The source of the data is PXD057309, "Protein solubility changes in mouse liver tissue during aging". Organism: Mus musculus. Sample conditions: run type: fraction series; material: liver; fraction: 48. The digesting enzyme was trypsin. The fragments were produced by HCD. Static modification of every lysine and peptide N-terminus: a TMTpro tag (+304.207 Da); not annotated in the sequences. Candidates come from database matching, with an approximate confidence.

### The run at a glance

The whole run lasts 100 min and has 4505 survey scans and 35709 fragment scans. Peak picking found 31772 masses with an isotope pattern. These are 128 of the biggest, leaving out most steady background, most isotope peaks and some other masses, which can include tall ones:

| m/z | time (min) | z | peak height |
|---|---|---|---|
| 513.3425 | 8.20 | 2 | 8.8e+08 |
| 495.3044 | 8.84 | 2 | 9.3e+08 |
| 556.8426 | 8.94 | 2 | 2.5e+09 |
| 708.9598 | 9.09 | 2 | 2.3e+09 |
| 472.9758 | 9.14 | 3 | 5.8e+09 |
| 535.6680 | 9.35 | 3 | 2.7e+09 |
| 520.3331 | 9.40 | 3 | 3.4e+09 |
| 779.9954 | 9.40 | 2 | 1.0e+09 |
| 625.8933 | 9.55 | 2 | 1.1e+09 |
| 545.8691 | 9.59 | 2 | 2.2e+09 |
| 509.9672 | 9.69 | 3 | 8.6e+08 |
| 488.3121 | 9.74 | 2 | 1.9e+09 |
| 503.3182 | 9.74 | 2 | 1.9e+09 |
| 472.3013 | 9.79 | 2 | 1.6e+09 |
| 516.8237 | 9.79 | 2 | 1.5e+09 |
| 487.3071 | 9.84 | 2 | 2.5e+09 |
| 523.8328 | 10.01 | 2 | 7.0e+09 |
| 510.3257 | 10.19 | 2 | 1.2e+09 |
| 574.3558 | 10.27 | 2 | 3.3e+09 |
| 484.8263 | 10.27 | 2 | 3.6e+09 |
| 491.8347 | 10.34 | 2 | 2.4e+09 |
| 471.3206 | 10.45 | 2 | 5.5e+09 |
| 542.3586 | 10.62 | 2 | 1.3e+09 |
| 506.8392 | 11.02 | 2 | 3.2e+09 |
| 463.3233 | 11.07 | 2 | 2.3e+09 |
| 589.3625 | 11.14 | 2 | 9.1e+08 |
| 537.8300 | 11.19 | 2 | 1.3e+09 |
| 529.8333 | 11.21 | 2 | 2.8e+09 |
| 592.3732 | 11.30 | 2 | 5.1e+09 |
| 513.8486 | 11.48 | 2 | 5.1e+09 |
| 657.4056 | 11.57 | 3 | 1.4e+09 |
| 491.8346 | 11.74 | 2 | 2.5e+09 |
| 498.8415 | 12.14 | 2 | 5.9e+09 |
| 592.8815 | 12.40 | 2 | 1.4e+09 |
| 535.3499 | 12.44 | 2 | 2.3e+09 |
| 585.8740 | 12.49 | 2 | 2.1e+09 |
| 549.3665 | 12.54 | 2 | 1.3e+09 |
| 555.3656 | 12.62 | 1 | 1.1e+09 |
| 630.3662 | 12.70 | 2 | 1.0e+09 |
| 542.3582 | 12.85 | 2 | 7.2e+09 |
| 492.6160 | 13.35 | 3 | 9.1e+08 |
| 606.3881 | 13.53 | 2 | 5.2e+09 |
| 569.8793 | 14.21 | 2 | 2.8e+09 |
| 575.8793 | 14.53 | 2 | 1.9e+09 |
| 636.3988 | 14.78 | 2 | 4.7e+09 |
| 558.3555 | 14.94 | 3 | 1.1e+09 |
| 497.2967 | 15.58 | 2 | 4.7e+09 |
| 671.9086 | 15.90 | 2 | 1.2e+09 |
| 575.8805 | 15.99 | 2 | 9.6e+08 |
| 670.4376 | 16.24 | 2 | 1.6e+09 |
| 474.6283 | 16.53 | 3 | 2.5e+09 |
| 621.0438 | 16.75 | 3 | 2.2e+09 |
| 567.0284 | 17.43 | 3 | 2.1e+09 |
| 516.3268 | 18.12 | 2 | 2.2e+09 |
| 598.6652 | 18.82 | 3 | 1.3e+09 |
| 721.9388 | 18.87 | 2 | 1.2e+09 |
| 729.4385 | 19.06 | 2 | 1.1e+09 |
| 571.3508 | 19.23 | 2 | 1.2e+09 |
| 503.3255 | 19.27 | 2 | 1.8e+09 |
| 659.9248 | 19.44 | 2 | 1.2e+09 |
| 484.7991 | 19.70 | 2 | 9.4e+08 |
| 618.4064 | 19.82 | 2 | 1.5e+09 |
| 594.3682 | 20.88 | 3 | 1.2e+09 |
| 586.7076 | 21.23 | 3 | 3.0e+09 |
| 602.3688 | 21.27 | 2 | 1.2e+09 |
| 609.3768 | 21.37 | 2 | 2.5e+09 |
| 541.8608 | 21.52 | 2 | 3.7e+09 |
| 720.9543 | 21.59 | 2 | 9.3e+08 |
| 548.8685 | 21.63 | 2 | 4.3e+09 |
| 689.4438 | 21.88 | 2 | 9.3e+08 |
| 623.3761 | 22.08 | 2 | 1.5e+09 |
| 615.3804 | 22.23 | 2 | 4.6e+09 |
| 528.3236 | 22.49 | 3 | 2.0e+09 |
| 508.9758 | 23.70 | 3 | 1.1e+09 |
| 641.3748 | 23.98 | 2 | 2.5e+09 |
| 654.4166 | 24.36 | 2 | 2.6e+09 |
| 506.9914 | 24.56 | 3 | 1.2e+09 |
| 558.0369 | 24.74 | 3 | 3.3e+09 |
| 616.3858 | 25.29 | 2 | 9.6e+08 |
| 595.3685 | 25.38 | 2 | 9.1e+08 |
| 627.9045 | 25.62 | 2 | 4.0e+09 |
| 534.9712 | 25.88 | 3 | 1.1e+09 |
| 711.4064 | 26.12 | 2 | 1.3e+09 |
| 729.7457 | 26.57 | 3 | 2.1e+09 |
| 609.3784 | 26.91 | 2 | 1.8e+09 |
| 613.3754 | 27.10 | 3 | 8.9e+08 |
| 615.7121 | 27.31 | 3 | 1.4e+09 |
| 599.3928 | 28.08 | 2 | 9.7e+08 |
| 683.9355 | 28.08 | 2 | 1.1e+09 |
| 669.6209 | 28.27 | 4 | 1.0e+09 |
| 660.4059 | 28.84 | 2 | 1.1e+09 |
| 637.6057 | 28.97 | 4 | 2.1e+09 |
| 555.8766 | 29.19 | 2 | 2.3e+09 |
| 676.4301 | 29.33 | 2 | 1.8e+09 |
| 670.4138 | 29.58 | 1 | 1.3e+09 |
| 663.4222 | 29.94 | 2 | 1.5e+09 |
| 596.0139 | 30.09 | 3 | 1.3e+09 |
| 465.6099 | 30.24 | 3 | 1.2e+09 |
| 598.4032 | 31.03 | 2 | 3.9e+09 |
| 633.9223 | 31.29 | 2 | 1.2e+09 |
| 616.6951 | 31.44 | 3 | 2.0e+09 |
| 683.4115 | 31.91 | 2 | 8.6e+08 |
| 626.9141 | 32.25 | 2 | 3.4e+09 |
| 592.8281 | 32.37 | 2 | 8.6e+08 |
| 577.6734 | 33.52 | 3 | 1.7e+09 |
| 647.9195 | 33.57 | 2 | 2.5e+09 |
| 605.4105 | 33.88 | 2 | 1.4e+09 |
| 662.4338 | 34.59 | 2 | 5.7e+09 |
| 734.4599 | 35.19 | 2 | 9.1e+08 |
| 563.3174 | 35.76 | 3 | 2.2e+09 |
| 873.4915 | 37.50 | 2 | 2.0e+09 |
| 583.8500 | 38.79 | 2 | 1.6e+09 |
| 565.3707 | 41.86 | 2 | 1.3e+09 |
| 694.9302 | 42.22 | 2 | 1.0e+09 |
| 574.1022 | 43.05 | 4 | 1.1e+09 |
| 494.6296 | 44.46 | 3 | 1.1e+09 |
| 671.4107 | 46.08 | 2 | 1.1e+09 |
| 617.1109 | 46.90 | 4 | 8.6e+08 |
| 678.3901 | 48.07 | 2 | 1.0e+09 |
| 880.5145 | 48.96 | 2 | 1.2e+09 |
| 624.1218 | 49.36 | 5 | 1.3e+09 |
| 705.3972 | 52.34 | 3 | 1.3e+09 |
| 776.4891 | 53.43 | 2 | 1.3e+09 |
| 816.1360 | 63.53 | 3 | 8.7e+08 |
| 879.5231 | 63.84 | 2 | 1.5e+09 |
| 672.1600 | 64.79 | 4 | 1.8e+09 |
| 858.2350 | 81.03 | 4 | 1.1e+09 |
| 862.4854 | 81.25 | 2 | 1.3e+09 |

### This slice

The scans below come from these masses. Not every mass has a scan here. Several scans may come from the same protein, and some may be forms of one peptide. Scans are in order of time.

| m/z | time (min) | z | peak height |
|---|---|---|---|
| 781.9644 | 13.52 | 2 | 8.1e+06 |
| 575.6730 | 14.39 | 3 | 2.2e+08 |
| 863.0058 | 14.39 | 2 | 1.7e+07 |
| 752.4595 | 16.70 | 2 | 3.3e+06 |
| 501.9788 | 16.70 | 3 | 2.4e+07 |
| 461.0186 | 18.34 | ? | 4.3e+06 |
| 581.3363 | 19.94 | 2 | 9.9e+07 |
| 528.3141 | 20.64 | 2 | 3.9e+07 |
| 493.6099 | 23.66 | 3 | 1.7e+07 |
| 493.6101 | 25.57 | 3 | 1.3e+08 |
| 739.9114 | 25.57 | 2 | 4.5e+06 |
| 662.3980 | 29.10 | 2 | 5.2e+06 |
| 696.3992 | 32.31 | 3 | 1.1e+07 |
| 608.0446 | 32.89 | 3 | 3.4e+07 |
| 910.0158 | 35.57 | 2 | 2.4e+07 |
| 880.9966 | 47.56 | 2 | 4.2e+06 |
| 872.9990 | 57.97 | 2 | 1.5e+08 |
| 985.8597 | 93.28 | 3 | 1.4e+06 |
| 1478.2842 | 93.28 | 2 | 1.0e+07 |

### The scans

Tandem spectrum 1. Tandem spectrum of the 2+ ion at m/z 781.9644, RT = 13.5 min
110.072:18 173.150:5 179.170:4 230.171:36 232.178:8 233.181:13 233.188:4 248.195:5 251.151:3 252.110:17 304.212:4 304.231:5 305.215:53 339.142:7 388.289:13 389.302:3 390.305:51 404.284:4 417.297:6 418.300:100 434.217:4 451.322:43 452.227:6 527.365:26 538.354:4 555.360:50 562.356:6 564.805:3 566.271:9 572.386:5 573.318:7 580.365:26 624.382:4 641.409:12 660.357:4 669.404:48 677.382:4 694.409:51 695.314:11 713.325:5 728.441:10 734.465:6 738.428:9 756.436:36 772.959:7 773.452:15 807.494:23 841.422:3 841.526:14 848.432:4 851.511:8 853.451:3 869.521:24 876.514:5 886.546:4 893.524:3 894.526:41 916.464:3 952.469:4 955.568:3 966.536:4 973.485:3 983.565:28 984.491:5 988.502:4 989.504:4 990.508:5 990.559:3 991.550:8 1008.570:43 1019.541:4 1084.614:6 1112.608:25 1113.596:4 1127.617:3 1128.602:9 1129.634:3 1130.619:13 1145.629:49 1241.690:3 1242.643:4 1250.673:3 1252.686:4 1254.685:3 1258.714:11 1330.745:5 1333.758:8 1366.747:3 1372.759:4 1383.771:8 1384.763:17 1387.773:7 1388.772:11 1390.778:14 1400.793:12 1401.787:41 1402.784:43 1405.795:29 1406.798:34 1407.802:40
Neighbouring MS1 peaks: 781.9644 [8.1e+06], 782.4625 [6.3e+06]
Top candidate: LHNSLNEK
Confidence in the match: very strong
Ions assigned: 110.072 imm H, 252.110 int(HN), 305.215 whole tag, 339.142 int(HNS), 390.305 a1+, 418.300 b1+, 451.322 y1+, 452.227 int(HNSL), 527.365 a2+, 555.360 b2+, 562.356 y2-H2O+, 564.805 y7-NH3++, 573.318 y7++, 580.365 y2+, 641.409 a3+, 669.404 b3+, 677.382 y3-NH3+, 694.409 y3+, 728.441 a4+, 738.428 b4-H2O+, 756.436 b4+, 772.959 parent-H2O++, 773.452 parent-NH3++, 807.494 y4+, 841.526 a5+, 851.511 b5-H2O+, 869.521 b5+, 876.514 y5-H2O+, 894.526 y5+, 955.568 a6+, 966.536 b6-NH3+, 983.565 b6+, 990.559 y6-H2O+, 991.550 y6-NH3+, 1008.570 y6+, 1084.614 a7+, 1112.608 b7+, 1127.617 y7-H2O+, 1128.602 y7-NH3+, 1145.629 y7+

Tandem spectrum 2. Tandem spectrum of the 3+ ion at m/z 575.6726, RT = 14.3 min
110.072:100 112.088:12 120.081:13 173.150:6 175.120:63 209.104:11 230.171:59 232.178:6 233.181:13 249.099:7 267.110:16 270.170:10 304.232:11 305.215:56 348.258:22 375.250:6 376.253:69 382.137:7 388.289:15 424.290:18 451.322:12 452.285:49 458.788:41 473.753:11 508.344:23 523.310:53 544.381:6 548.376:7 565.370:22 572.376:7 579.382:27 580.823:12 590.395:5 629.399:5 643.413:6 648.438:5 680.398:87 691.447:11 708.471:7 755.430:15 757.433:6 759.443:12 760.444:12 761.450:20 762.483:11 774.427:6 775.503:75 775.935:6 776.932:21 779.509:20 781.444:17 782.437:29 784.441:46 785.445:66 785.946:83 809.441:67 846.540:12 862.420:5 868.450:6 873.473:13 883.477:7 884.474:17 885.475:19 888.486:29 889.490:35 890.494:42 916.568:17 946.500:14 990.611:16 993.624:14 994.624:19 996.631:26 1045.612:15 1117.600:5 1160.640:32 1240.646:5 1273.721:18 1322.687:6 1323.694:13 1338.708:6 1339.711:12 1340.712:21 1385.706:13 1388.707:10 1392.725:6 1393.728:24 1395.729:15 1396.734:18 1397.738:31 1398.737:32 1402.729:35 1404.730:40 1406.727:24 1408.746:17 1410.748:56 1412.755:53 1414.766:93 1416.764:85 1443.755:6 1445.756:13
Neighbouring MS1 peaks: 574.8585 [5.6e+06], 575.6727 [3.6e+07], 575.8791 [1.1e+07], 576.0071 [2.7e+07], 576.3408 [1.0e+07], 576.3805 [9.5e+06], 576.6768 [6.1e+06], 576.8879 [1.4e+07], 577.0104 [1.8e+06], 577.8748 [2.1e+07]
Top candidate: FIDEHATKR
Confidence in the match: very strong
Ions assigned: 110.072 imm H, 112.088 imm R-NH3, 120.081 imm F, 175.120 y1+, 305.215 whole tag, 382.137 int(DEH), 424.290 a1+, 452.285 b1+, 458.788 y5++, 473.753 b5++, 523.310 y6++, 565.370 b2+, 580.823 y7++, 590.395 y2-NH3+, 680.398 b3+, 691.447 y3-NH3+, 708.471 y3+, 762.483 y4-NH3+, 779.509 y4+, 781.444 a4+, 809.441 b4+, 916.568 y5+, 946.500 b5+, 1045.612 y6+, 1160.640 y7+, 1273.721 y8+

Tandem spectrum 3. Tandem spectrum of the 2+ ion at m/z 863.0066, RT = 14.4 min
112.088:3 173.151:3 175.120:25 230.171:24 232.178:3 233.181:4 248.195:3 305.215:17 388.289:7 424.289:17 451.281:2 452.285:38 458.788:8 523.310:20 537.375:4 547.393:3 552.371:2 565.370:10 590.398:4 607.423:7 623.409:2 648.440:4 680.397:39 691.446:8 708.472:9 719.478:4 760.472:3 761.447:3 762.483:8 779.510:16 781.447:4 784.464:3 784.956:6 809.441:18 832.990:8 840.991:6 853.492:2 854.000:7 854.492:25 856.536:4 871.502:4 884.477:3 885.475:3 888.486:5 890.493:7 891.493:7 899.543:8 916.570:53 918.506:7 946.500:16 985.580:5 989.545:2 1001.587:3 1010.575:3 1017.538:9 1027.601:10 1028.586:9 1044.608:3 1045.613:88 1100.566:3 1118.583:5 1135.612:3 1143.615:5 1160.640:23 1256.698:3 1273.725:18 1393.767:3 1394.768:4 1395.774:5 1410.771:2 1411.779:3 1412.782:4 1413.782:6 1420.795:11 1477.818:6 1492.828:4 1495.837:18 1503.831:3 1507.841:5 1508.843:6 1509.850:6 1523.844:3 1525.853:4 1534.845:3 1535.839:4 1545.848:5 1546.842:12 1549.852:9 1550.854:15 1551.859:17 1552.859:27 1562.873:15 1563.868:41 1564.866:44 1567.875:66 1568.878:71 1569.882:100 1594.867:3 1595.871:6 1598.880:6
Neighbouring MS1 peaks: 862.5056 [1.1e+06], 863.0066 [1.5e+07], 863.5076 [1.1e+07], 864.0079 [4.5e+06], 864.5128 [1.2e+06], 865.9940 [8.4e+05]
Same neutral mass as scan 2, in a different charge state and at about the same time. Recurring here: scan 2's y3+, y4+, y5+, y5++, y6+, y6++, y7+ and y8+.
Top candidate: FIDEHATKR
Confidence in the match: very strong
Ions assigned: 112.088 imm R-NH3, 175.120 y1+, 305.215 whole tag, 424.289 a1+, 452.285 b1+, 458.788 y5++, 523.310 y6++, 537.375 a2+, 565.370 b2+, 590.398 y2-NH3+, 607.423 y2+, 680.397 b3+, 691.446 y3-NH3+, 708.472 y3+, 762.483 y4-NH3+, 779.510 y4+, 781.447 a4+, 809.441 b4+, 854.000 parent-H2O++, 854.492 parent-NH3++, 899.543 y5-NH3+, 916.570 y5+, 918.506 a5+, 946.500 b5+, 989.545 a6+, 1017.538 b6+, 1027.601 y6-H2O+, 1028.586 y6-NH3+, 1045.613 y6+, 1100.566 b7-H2O+, 1118.583 b7+, 1143.615 y7-NH3+, 1160.640 y7+, 1256.698 y8-NH3+, 1273.725 y8+

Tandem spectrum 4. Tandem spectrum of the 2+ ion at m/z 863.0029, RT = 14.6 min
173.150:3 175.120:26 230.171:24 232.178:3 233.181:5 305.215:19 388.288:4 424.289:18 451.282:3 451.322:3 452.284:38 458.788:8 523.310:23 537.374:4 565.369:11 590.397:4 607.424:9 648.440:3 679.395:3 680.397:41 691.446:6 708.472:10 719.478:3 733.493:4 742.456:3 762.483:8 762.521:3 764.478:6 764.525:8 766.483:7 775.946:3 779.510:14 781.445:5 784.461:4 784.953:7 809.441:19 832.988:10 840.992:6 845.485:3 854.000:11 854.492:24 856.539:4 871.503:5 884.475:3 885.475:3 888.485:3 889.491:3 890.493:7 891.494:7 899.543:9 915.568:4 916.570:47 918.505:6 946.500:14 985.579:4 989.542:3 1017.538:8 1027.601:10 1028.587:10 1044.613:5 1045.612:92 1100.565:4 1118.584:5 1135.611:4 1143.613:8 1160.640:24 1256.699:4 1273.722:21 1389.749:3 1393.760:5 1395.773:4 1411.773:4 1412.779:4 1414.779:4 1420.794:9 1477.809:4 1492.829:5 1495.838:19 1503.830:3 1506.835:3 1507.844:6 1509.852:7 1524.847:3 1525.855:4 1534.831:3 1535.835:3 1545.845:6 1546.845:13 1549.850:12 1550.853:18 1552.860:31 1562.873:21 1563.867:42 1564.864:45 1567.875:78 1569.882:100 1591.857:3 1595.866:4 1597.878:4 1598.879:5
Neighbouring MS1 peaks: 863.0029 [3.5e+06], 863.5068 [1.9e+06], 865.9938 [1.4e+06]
The same neutral mass as scan 2, in a different charge state and at about the same time. The peaks in common include that scan's y3+, y4+, y5+, y5++, y6+, y6++, y7+ and y8+.
Top candidate: FIDEHATKR
Confidence in the match: very strong
Ions assigned: 175.120 y1+, 305.215 whole tag, 424.289 a1+, 452.284 b1+, 458.788 y5++, 523.310 y6++, 537.374 a2+, 565.369 b2+, 590.397 y2-NH3+, 607.424 y2+, 680.397 b3+, 691.446 y3-NH3+, 708.472 y3+, 742.456 int(HATK), 762.483 y4-NH3+, 775.946 b8++, 779.510 y4+, 781.445 a4+, 809.441 b4+, 854.000 parent-H2O++, 854.492 parent-NH3++, 899.543 y5-NH3+, 916.570 y5+, 918.505 a5+, 946.500 b5+, 989.542 a6+, 1017.538 b6+, 1027.601 y6-H2O+, 1028.587 y6-NH3+, 1045.612 y6+, 1100.565 b7-H2O+, 1118.584 b7+, 1143.613 y7-NH3+, 1160.640 y7+, 1256.699 y8-NH3+, 1273.722 y8+

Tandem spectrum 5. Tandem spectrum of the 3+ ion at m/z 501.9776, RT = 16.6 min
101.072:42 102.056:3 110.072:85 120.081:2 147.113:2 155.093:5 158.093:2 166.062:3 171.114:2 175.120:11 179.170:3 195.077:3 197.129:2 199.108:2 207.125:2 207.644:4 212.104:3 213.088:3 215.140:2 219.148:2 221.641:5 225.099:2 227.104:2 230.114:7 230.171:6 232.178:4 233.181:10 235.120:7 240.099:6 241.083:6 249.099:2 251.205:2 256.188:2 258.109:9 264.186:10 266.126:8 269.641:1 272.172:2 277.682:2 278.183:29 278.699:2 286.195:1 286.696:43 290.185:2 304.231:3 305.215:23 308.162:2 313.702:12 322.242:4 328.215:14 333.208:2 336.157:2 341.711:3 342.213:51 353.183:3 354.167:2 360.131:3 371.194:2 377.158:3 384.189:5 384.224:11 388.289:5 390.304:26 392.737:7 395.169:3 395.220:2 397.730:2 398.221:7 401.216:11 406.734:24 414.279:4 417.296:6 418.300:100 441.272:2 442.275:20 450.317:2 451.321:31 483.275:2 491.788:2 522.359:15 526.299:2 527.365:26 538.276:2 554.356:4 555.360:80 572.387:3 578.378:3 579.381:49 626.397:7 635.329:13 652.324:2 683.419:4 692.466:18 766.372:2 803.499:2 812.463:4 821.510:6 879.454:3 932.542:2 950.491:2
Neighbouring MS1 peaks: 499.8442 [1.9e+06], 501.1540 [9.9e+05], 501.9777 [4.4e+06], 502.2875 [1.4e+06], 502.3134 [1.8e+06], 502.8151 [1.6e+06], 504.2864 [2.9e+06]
Top candidate: LHQELGAK
Confidence in the match: very strong
Ions assigned: 101.072 imm Q, 102.056 imm E, 110.072 imm H, 171.114 int(LG), 230.114 int(QE-CO), 240.099 int(QE-H2O), 258.109 int(QE), 266.126 int(HQ), 278.183 b2++, 305.215 whole tag, 333.208 b3-H2O++, 342.213 b3++, 353.183 int(QEL-H2O), 371.194 int(QEL), 377.158 int(HQE-H2O), 390.304 a1+, 395.169 int(HQE), 397.730 b4-H2O++, 398.221 b4-NH3++, 406.734 b4++, 418.300 b1+, 451.321 y1+, 483.275 b6-NH3++, 491.788 b6++, 522.359 y2+, 527.365 a2+, 555.360 b2+, 579.381 y3+, 683.419 b3+, 692.466 y4+, 803.499 y5-H2O+, 812.463 b4+, 821.510 y5+, 932.542 y6-NH3+

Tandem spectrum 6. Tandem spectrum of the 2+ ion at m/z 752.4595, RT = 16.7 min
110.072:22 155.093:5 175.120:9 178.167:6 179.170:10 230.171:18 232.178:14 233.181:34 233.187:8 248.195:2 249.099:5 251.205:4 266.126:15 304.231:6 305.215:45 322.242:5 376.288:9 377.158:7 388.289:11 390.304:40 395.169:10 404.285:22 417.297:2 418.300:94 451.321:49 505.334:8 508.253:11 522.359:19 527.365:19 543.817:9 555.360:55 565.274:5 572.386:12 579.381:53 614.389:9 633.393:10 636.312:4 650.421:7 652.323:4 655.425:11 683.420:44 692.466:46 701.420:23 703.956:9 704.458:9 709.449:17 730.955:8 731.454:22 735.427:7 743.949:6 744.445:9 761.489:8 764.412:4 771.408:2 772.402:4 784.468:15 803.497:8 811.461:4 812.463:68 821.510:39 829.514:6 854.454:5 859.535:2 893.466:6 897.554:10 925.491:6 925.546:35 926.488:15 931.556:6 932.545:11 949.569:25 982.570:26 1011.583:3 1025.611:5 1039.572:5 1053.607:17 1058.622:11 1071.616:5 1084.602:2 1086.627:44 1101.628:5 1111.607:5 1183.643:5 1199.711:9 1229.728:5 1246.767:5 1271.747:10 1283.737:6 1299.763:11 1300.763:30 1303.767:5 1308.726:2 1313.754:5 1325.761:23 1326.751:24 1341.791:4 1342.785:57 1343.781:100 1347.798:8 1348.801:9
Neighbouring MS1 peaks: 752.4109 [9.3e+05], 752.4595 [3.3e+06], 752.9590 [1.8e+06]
Same neutral mass as scan 5, in a different charge state and at about the same time. Recurring here: that scan's b2+, b3+, b4+, y1+, y2+, y3+, y4+ and y5+.
Top candidate: LHQELGAK
Confidence in the match: strong
Ions assigned: 110.072 imm H, 266.126 int(HQ), 305.215 whole tag, 377.158 int(HQE-H2O), 390.304 a1+, 395.169 int(HQE), 418.300 b1+, 451.321 y1+, 505.334 y2-NH3+, 508.253 int(HQEL), 522.359 y2+, 527.365 a2+, 543.817 y7++, 555.360 b2+, 579.381 y3+, 655.425 a3+, 683.420 b3+, 692.466 y4+, 743.949 parent-NH3++, 744.445 parent-NH3++ iso1, 784.468 a4+, 803.497 y5-H2O+, 812.463 b4+, 821.510 y5+, 897.554 a5+, 925.546 b5+, 931.556 y6-H2O+, 932.545 y6-NH3+, 949.569 y6+, 982.570 b6+, 1025.611 a7+, 1053.607 b7+, 1086.627 y7+

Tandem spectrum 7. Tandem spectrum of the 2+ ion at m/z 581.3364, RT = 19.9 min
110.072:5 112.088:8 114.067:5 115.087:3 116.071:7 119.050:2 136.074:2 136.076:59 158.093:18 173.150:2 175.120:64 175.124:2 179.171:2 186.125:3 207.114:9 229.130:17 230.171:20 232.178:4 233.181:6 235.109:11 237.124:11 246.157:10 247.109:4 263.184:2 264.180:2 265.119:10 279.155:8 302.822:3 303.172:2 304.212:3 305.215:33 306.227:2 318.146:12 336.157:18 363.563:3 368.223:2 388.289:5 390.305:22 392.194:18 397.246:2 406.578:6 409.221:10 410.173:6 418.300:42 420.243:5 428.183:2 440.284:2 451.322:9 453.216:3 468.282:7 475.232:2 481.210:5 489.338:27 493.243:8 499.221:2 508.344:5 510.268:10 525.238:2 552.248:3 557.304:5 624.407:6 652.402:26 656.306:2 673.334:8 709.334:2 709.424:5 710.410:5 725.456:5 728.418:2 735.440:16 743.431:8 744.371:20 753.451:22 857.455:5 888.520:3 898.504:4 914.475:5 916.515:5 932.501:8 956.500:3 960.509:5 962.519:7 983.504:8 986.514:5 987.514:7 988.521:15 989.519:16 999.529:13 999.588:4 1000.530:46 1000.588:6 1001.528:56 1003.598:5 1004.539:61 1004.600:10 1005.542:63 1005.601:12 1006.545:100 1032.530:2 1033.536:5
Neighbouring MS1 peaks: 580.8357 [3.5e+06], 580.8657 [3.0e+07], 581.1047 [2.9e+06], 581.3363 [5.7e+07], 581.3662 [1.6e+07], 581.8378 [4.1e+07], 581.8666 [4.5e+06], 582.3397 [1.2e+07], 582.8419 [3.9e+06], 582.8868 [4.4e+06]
Top candidate: IAYTYAR
Confidence in the match: very strong
Ions assigned: 112.088 imm R-NH3, 136.076 imm Y, 158.093 y1-NH3+, 175.120 y1+, 229.130 y2-NH3+, 246.157 y2+, 305.215 whole tag, 318.146 int(AYT-H2O), 336.157 int(AYT), 390.305 a1+, 392.194 y3-NH3+, 409.221 y3+, 410.173 int(YTY-H2O), 418.300 b1+, 428.183 int(YTY), 489.338 b2+, 493.243 y4-NH3+, 499.221 int(AYTY), 510.268 y4+, 624.407 a3+, 652.402 b3+, 656.306 y5-NH3+, 673.334 y5+, 725.456 a4+, 735.440 b4-H2O+, 744.371 y6+, 753.451 b4+, 888.520 a5+, 898.504 b5-H2O+, 916.515 b5+

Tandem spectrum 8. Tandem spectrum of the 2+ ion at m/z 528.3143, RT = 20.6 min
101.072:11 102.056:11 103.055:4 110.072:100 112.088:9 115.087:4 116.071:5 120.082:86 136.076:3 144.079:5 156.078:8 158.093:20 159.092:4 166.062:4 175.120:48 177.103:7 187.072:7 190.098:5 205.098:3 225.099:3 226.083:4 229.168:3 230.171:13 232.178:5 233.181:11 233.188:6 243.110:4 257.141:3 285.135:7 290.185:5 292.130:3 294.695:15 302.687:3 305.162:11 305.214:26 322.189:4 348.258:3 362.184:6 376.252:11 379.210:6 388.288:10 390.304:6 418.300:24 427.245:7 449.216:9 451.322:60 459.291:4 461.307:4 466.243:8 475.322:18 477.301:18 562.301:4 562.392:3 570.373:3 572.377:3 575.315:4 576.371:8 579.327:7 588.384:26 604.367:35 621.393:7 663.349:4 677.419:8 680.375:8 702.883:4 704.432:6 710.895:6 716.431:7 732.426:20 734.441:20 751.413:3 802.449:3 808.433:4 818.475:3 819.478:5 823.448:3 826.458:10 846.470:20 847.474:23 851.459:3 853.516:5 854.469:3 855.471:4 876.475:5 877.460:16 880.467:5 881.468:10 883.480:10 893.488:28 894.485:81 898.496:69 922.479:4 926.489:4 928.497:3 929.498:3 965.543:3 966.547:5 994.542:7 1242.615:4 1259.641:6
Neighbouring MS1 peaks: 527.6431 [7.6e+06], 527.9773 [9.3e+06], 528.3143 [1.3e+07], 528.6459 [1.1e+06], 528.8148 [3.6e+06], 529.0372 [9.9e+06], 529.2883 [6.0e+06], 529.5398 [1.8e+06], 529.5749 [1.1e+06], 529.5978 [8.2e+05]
Top candidate: ATLSGFR
Confidence in the match: very strong
Ions assigned: 112.088 imm R-NH3, 120.082 imm F, 158.093 y1-NH3+, 175.120 y1+, 292.130 int(SGF), 305.162 y2-NH3+, 305.214 whole tag, 322.189 y2+, 348.258 a1+, 362.184 y3-NH3+, 376.252 b1+, 379.210 y3+, 449.216 y4-NH3+, 459.291 b2-H2O+, 466.243 y4+, 477.301 b2+, 562.301 y5-NH3+, 562.392 a3+, 572.377 b3-H2O+, 579.327 y5+, 663.349 y6-NH3+, 677.419 b4+, 680.375 y6+, 716.431 b5-H2O+, 734.441 b5+

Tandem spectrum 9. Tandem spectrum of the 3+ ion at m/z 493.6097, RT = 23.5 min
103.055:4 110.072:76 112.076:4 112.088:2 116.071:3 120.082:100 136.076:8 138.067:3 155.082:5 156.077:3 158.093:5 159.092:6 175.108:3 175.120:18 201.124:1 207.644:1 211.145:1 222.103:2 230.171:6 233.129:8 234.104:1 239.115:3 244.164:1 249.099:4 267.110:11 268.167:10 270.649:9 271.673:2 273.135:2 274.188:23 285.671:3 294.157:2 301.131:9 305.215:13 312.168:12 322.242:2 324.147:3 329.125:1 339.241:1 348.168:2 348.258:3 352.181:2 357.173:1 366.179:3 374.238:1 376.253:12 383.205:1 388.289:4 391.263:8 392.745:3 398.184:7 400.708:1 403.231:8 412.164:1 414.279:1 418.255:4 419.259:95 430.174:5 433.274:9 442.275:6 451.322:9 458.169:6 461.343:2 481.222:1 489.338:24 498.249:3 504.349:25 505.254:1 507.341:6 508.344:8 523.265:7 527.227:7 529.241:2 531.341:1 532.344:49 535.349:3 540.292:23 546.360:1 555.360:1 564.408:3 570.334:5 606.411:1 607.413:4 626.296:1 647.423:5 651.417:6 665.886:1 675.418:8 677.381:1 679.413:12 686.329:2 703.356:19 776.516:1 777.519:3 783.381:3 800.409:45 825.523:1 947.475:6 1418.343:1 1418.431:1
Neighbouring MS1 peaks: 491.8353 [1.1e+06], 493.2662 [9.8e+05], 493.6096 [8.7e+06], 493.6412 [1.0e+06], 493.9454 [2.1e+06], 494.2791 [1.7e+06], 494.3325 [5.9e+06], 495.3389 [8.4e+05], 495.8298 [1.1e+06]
Top candidate: NIFPYHEVR
Confidence in the match: very strong
Ions assigned: 110.072 imm H, 112.088 imm R-NH3, 120.082 imm F, 136.076 imm Y, 158.093 y1-NH3+, 175.120 y1+, 239.115 int(HE-CO), 249.099 int(HE-H2O), 267.110 int(HE), 270.649 y4++, 273.135 int(YH-CO), 274.188 y2+, 301.131 int(YH), 305.215 whole tag, 348.168 int(HEV-H2O), 352.181 y5++, 366.179 int(HEV), 391.263 a1+, 398.184 int(PYH), 400.708 y6++, 403.231 y3+, 412.164 int(YHE-H2O), 419.259 b1+, 430.174 int(YHE), 504.349 a2+, 523.265 y4-NH3+, 527.227 int(PYHE), 529.241 int(YHEV), 532.344 b2+, 540.292 y4+, 626.296 int(PYHEV), 651.417 a3+, 679.413 b3+, 686.329 y5-NH3+, 703.356 y5+, 783.381 y6-NH3+, 800.409 y6+, 947.475 y7+

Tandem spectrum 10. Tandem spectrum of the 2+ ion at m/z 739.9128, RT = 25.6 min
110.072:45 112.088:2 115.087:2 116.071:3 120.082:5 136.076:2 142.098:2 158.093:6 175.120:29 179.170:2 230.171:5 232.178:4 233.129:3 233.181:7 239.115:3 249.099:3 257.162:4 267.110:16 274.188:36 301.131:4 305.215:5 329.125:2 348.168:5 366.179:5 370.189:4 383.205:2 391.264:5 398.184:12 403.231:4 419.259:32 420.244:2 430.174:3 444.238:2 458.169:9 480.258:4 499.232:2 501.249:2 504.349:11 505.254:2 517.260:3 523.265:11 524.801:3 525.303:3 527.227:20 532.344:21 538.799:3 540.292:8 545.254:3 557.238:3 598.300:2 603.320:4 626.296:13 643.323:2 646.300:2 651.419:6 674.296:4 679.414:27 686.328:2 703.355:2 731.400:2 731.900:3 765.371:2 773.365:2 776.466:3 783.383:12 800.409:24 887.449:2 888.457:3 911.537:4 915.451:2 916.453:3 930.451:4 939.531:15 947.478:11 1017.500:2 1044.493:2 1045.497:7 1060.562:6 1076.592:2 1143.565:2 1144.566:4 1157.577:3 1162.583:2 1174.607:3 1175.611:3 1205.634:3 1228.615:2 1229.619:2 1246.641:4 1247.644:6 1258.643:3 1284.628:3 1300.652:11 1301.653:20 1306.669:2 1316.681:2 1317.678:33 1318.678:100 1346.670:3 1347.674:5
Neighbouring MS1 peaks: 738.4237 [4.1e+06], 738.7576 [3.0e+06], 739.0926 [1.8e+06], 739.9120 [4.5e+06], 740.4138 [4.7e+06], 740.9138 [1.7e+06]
Same neutral mass as scan 9, at another charge, but 2 min later. Recurring here: that scan's b3+, y1+, y2+, y3+, y4+, y5+, y6+ and y7+.
Top candidate: NIFPYHEVR
Confidence in the match: very strong
Ions assigned: 110.072 imm H, 112.088 imm R-NH3, 120.082 imm F, 136.076 imm Y, 158.093 y1-NH3+, 175.120 y1+, 239.115 int(HE-CO), 249.099 int(HE-H2O), 257.162 y2-NH3+, 267.110 int(HE), 274.188 y2+, 301.131 int(YH), 305.215 whole tag, 348.168 int(HEV-H2O), 366.179 int(HEV), 391.264 a1+, 398.184 int(PYH), 403.231 y3+, 419.259 b1+, 430.174 int(YHE), 504.349 a2+, 523.265 y4-NH3+, 527.227 int(PYHE), 532.344 b2+, 538.799 b6++, 540.292 y4+, 545.254 int(FPYH), 603.320 b7++, 626.296 int(PYHEV), 651.419 a3+, 679.414 b3+, 686.328 y5-NH3+, 703.355 y5+, 731.400 parent-NH3++, 731.900 parent-NH3++ iso1, 776.466 b4+, 783.383 y6-NH3+, 800.409 y6+, 911.537 a5+, 930.451 y7-NH3+, 939.531 b5+, 947.478 y7+, 1060.562 y8+, 1076.592 b6+, 1205.634 b7+

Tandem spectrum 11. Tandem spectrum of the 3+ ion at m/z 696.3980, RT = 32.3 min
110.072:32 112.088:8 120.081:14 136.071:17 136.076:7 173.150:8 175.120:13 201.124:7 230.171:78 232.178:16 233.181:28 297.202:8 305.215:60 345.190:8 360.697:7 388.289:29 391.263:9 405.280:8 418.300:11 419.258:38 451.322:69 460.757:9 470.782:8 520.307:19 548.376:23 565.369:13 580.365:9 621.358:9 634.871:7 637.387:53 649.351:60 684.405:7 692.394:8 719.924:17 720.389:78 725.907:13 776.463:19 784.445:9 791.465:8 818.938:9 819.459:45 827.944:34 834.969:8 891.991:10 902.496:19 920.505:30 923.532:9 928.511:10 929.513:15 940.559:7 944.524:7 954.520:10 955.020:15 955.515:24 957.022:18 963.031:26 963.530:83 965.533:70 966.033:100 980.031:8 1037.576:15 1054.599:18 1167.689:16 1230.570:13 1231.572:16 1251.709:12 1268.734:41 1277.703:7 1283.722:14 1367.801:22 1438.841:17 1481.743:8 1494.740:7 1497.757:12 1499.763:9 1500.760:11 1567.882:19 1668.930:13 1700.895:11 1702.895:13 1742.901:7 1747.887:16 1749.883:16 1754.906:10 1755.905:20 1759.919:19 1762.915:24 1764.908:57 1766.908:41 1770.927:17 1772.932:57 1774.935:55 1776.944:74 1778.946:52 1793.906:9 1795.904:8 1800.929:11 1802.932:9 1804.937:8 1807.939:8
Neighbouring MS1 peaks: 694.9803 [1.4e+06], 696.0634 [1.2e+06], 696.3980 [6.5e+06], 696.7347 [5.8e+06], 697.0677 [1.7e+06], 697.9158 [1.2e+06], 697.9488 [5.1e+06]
Top candidate: NTEAVTLNFRGEK
Confidence in the match: very strong
Ions assigned: 112.088 imm R-NH3, 120.081 imm F, 305.215 whole tag, 391.263 a1+, 419.258 b1+, 451.322 y1+, 470.782 y5++, 520.307 b2+, 580.365 y2+, 621.358 a3+, 634.871 y8++, 637.387 y3+, 649.351 b3+, 684.405 y9++, 692.394 a4+, 719.924 y10++, 720.389 b4+, 725.907 b10++, 776.463 y4-NH3+, 784.445 y11++, 791.465 a5+, 818.938 b12++, 819.459 b5+, 834.969 y12++, 902.496 b6-H2O+, 920.505 b6+, 923.532 y5-NH3+, 940.559 y5+, 1037.576 y6-NH3+, 1054.599 y6+, 1167.689 y7+, 1251.709 y8-NH3+, 1268.734 y8+, 1367.801 y9+, 1438.841 y10+, 1567.882 y11+, 1668.930 y12+

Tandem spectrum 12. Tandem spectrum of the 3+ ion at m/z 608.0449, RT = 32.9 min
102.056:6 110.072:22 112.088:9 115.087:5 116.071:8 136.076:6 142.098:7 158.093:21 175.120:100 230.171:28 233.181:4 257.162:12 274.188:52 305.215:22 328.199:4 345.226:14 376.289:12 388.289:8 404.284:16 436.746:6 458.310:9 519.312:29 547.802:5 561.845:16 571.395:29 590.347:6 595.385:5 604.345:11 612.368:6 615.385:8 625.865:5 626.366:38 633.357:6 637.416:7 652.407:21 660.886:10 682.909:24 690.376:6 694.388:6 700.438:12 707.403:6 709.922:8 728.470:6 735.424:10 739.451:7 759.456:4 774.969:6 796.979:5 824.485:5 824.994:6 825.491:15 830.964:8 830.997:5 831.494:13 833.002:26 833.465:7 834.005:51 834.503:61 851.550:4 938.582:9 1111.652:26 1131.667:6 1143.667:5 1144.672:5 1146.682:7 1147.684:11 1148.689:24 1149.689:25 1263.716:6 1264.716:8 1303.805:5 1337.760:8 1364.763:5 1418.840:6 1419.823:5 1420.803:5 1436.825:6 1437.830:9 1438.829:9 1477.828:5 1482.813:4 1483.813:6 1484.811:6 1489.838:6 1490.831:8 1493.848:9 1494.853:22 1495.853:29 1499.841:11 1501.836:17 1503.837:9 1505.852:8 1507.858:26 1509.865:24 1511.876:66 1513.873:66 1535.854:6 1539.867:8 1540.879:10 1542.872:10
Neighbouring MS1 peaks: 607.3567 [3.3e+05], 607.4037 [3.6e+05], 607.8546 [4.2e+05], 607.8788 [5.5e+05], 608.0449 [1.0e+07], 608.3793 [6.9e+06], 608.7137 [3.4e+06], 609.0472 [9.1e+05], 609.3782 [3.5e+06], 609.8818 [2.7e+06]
Top candidate: VDNGKELIAVR
Confidence in the match: very strong
Ions assigned: 102.056 imm E, 112.088 imm R-NH3, 158.093 y1-NH3+, 175.120 y1+, 257.162 y2-NH3+, 274.188 y2+, 305.215 whole tag, 328.199 y3-NH3+, 345.226 y3+, 376.289 a1+, 404.284 b1+, 458.310 y4+, 519.312 b2+, 561.845 b5++, 571.395 y5+, 595.385 y8++, 626.366 b6++, 633.357 b3+, 652.407 y9++, 682.909 b7++, 690.376 b4+, 700.438 y6+, 709.922 y10++, 739.451 b8++, 774.969 b9++, 1303.805 y9+, 1418.840 y10+

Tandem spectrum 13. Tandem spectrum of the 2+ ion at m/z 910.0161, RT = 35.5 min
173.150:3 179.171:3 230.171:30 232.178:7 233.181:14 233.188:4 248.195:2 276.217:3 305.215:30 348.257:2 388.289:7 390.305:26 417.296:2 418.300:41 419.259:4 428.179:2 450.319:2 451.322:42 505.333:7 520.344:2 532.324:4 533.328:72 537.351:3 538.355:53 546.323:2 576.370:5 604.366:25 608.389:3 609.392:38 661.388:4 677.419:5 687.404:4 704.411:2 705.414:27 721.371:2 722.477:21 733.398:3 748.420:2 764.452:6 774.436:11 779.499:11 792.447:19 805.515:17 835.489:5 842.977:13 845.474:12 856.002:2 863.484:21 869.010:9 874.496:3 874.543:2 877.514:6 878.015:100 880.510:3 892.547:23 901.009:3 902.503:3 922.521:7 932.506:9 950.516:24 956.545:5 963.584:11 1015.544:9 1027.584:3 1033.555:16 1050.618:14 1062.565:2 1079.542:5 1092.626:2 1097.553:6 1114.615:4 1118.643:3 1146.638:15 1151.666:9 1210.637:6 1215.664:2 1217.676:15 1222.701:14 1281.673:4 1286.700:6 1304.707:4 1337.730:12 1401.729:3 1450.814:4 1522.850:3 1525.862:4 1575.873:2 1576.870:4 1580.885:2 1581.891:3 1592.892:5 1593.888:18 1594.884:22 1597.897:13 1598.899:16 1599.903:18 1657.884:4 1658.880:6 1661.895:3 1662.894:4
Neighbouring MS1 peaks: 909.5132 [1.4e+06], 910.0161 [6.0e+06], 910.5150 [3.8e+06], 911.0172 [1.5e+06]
Top candidate: IDATSASM[+15.9949]LASK
Confidence in the match: very strong
Ions assigned: 305.215 whole tag, 390.305 a1+, 418.300 b1+, 451.322 y1+, 505.333 a2+, 520.344 y2-H2O+, 533.328 b2+, 538.355 y2+, 576.370 a3+, 604.366 b3+, 609.392 y3+, 677.419 a4+, 687.404 b4-H2O+, 705.414 b4+, 722.477 y4+, 764.452 a5+, 774.436 b5-H2O+, 792.447 b5+, 805.515 y5-CH4SO+, 835.489 a6+, 845.474 b6-H2O+, 863.484 b6+, 878.015 parent-CH4SO++, 892.547 y6-CH4SO+, 901.009 parent-H2O++, 922.521 a7+, 932.506 b7-H2O+, 950.516 b7+, 956.545 y6+, 963.584 y7-CH4SO+, 1027.584 y7+, 1033.555 b8-CH4SO+, 1050.618 y8-CH4SO+, 1079.542 b8-H2O+, 1097.553 b8+, 1114.615 y8+, 1146.638 b9-CH4SO+, 1151.666 y9-CH4SO+, 1210.637 b9+, 1215.664 y9+, 1217.676 b10-CH4SO+, 1222.701 y10-CH4SO+, 1281.673 b10+, 1286.700 y10+, 1304.707 b11-CH4SO+, 1337.730 y11-CH4SO+, 1401.729 y11+

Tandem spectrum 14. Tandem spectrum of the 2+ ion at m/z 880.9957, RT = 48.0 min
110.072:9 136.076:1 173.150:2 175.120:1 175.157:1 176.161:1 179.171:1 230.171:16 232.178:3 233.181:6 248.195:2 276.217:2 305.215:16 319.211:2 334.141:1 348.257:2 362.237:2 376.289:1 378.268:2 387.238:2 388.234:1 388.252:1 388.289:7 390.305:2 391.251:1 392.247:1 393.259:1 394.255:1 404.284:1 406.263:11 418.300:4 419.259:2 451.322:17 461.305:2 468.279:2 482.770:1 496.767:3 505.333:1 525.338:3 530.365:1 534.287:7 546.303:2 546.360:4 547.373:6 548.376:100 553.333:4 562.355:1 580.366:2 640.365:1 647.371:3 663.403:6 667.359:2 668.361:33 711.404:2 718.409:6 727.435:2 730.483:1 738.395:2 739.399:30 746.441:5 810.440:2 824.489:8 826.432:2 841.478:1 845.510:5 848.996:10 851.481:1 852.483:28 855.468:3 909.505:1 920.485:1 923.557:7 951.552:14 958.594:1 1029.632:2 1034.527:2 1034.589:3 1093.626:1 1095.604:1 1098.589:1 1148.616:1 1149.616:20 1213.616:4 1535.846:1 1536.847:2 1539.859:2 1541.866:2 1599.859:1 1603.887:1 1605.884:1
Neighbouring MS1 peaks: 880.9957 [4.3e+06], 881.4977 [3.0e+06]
Top candidate: TFDAIVM[+15.9949]DPK
Confidence in the match: very strong
Ions assigned: 305.215 whole tag, 334.141 int(FDA), 378.268 a1+, 406.263 b1+, 451.322 y1+, 525.338 a2+, 530.365 y2-H2O+, 548.376 y2+, 553.333 b2+, 640.365 a3+, 663.403 y3+, 668.361 b3+, 711.404 a4+, 739.399 b4+, 746.441 y4-CH4SO+, 810.440 y4+, 824.489 a5+, 845.510 y5-CH4SO+, 848.996 parent-CH4SO++, 852.483 b5+, 909.505 y5+, 923.557 a6+, 951.552 b6+, 958.594 y6-CH4SO+, 1029.632 y7-CH4SO+, 1034.589 b7-CH4SO+, 1093.626 y7+, 1098.589 b7+, 1149.616 b8-CH4SO+, 1213.616 b8+

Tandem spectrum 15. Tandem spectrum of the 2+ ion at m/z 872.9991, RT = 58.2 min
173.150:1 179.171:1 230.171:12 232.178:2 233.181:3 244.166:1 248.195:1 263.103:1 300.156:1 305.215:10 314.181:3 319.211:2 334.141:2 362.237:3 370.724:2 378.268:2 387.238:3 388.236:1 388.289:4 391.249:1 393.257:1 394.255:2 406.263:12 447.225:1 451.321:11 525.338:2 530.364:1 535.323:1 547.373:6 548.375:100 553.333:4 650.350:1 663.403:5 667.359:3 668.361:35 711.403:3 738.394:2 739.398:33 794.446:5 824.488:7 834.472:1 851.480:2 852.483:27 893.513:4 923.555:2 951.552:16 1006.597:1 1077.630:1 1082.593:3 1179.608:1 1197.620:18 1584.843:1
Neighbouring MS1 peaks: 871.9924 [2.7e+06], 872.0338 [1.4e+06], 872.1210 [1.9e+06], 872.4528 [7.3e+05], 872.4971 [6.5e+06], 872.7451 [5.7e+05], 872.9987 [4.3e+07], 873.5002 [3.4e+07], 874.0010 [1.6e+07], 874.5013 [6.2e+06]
Against scan 14, this peptide measures about 15.99 Da lighter. Shared peaks include scan 14's b2+, b3+, b4+, b5+, b6+, y1+, y2+ and y3+. Shifted by that mass: scan 14's b7+ to 1082.593, b8+ to 1197.620, y4+ to 794.446, y5+ to 893.513, y7+ to 1077.630.
Top candidate: TFDAIVMDPK
Confidence in the match: very strong
Ions assigned: 263.103 int(FD), 300.156 int(DAI), 305.215 whole tag, 334.141 int(FDA), 378.268 a1+, 406.263 b1+, 447.225 int(FDAI), 451.321 y1+, 525.338 a2+, 530.364 y2-H2O+, 535.323 b2-H2O+, 548.375 y2+, 553.333 b2+, 650.350 b3-H2O+, 663.403 y3+, 668.361 b3+, 711.403 a4+, 739.398 b4+, 794.446 y4+, 824.488 a5+, 834.472 b5-H2O+, 852.483 b5+, 893.513 y5+, 923.555 a6+, 951.552 b6+, 1006.597 y6+, 1077.630 y7+, 1082.593 b7+, 1179.608 b8-H2O+, 1197.620 b8+

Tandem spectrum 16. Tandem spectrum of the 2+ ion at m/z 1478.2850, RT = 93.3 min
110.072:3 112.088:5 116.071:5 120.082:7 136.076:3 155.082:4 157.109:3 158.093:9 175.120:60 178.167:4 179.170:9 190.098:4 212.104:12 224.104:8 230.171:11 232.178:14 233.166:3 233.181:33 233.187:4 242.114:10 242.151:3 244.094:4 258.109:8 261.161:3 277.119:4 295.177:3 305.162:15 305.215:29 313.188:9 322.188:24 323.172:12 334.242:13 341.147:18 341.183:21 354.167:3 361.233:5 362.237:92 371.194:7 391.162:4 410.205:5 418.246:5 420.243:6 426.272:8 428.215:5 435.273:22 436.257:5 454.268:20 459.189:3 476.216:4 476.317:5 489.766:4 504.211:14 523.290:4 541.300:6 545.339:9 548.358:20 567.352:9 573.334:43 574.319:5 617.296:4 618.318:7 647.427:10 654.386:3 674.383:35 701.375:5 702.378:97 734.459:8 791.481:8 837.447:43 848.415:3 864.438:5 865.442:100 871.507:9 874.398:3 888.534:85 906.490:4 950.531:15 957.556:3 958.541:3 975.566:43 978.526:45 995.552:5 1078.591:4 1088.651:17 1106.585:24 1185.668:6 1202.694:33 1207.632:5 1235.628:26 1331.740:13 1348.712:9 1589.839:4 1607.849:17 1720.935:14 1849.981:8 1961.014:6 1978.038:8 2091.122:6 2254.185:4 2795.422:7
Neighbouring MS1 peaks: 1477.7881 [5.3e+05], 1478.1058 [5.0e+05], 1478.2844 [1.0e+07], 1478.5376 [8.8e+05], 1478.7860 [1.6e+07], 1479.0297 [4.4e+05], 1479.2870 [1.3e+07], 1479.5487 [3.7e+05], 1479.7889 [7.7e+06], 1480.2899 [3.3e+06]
Top candidate: GPNEYIQEIEFENLSPGSVIIFR
Confidence in the match: very strong
Ions assigned: 112.088 imm R-NH3, 120.082 imm F, 136.076 imm Y, 155.082 int(PG), 157.109 y1-H2O+, 158.093 y1-NH3+, 175.120 y1+, 212.104 int(PN), 224.104 int(SPG-H2O), 233.166 int(IF-CO), 242.114 int(SPG), 242.151 int(IQ), 244.094 int(NE), 258.109 int(QE), 261.161 int(IF), 277.119 int(EF), 305.162 y2-NH3+, 305.215 whole tag, 322.188 y2+, 334.242 a1+, 341.147 int(PNE), 341.183 int(PGSV), 362.237 b1+, 371.194 int(IQE), 391.162 int(FEN), 418.246 y3-NH3+, 435.273 y3+, 454.268 int(PGSVI), 504.211 int(PNEY), 545.339 a3+, 548.358 y4+, 567.352 int(PGSVII), 573.334 b3+, 617.296 int(PNEYI), 647.427 y5+, 674.383 a4+, 702.378 b4+, 734.459 y6+, 791.481 y7+, 837.447 a5+, 848.415 b5-NH3+, 865.442 b5+, 871.507 y8-NH3+, 888.534 y8+, 950.531 a6+, 957.556 y9-H2O+, 958.541 y9-NH3+, 975.566 y9+, 978.526 b6+, 1078.591 a7+, 1088.651 y10+, 1106.585 b7+, 1185.668 y11-NH3+, 1202.694 y11+, 1207.632 a8+, 1235.628 b8+, 1331.740 y12+, 1348.712 b9+, 1589.839 y14-H2O+, 1607.849 y14+, 1720.935 y15+, 1849.981 y16+, 1961.014 y17-NH3+, 1978.038 y17+, 2091.122 y18+, 2254.185 y19+

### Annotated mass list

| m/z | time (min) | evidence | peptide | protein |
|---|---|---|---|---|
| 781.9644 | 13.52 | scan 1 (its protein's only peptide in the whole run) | LHNSLNEK | Ufl1 (rests on one peptide) |
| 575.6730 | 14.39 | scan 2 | FIDEHATKR | Pdia4 |
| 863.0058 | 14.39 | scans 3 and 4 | FIDEHATKR | Pdia4 |
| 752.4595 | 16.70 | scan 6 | LHQELGAK | Agl |
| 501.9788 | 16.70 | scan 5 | LHQELGAK | Agl |
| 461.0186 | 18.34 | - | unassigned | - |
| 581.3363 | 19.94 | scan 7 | IAYTYAR | Lonp1 |
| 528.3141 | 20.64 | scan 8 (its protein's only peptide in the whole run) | ATLSGFR | St6gal1 (rests on one peptide) |
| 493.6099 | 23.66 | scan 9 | NIFPYHEVR | Agl |
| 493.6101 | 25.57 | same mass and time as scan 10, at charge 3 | NIFPYHEVR | Agl |
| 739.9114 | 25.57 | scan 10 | NIFPYHEVR | Agl |
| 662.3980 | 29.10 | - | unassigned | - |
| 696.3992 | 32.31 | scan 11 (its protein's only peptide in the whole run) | NTEAVTLNFRGEK | Cpsf3 (rests on one peptide) |
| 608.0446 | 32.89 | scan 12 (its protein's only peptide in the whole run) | VDNGKELIAVR | Fabp2 (rests on one peptide) |
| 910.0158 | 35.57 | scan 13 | IDATSASM[+15.9949]LASK | Pdia4 |
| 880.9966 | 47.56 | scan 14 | TFDAIVM[+15.9949]DPK | Pdia4 |
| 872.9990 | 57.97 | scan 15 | TFDAIVMDPK | Pdia4 |
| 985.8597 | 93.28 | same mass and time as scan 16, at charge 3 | GPNEYIQEIEFENLSPGSVIIFR | Agl |
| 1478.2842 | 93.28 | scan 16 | GPNEYIQEIEFENLSPGSVIIFR | Agl |

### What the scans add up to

- Scans 2, 3, 4, 13, 14 and 15: 3 peptides of Protein disulfide-isomerase A4 (Pdia4, P08003). These scans cover residues 113-124, 527-536 and 623-631 of its 638 residues.
- Scans 5, 6, 9, 10 and 16: 3 peptides of Glycogen debranching enzyme (Agl, F8VPN4). These scans cover residues 708-715, 827-849 and 1304-1312 of its 1532 residues.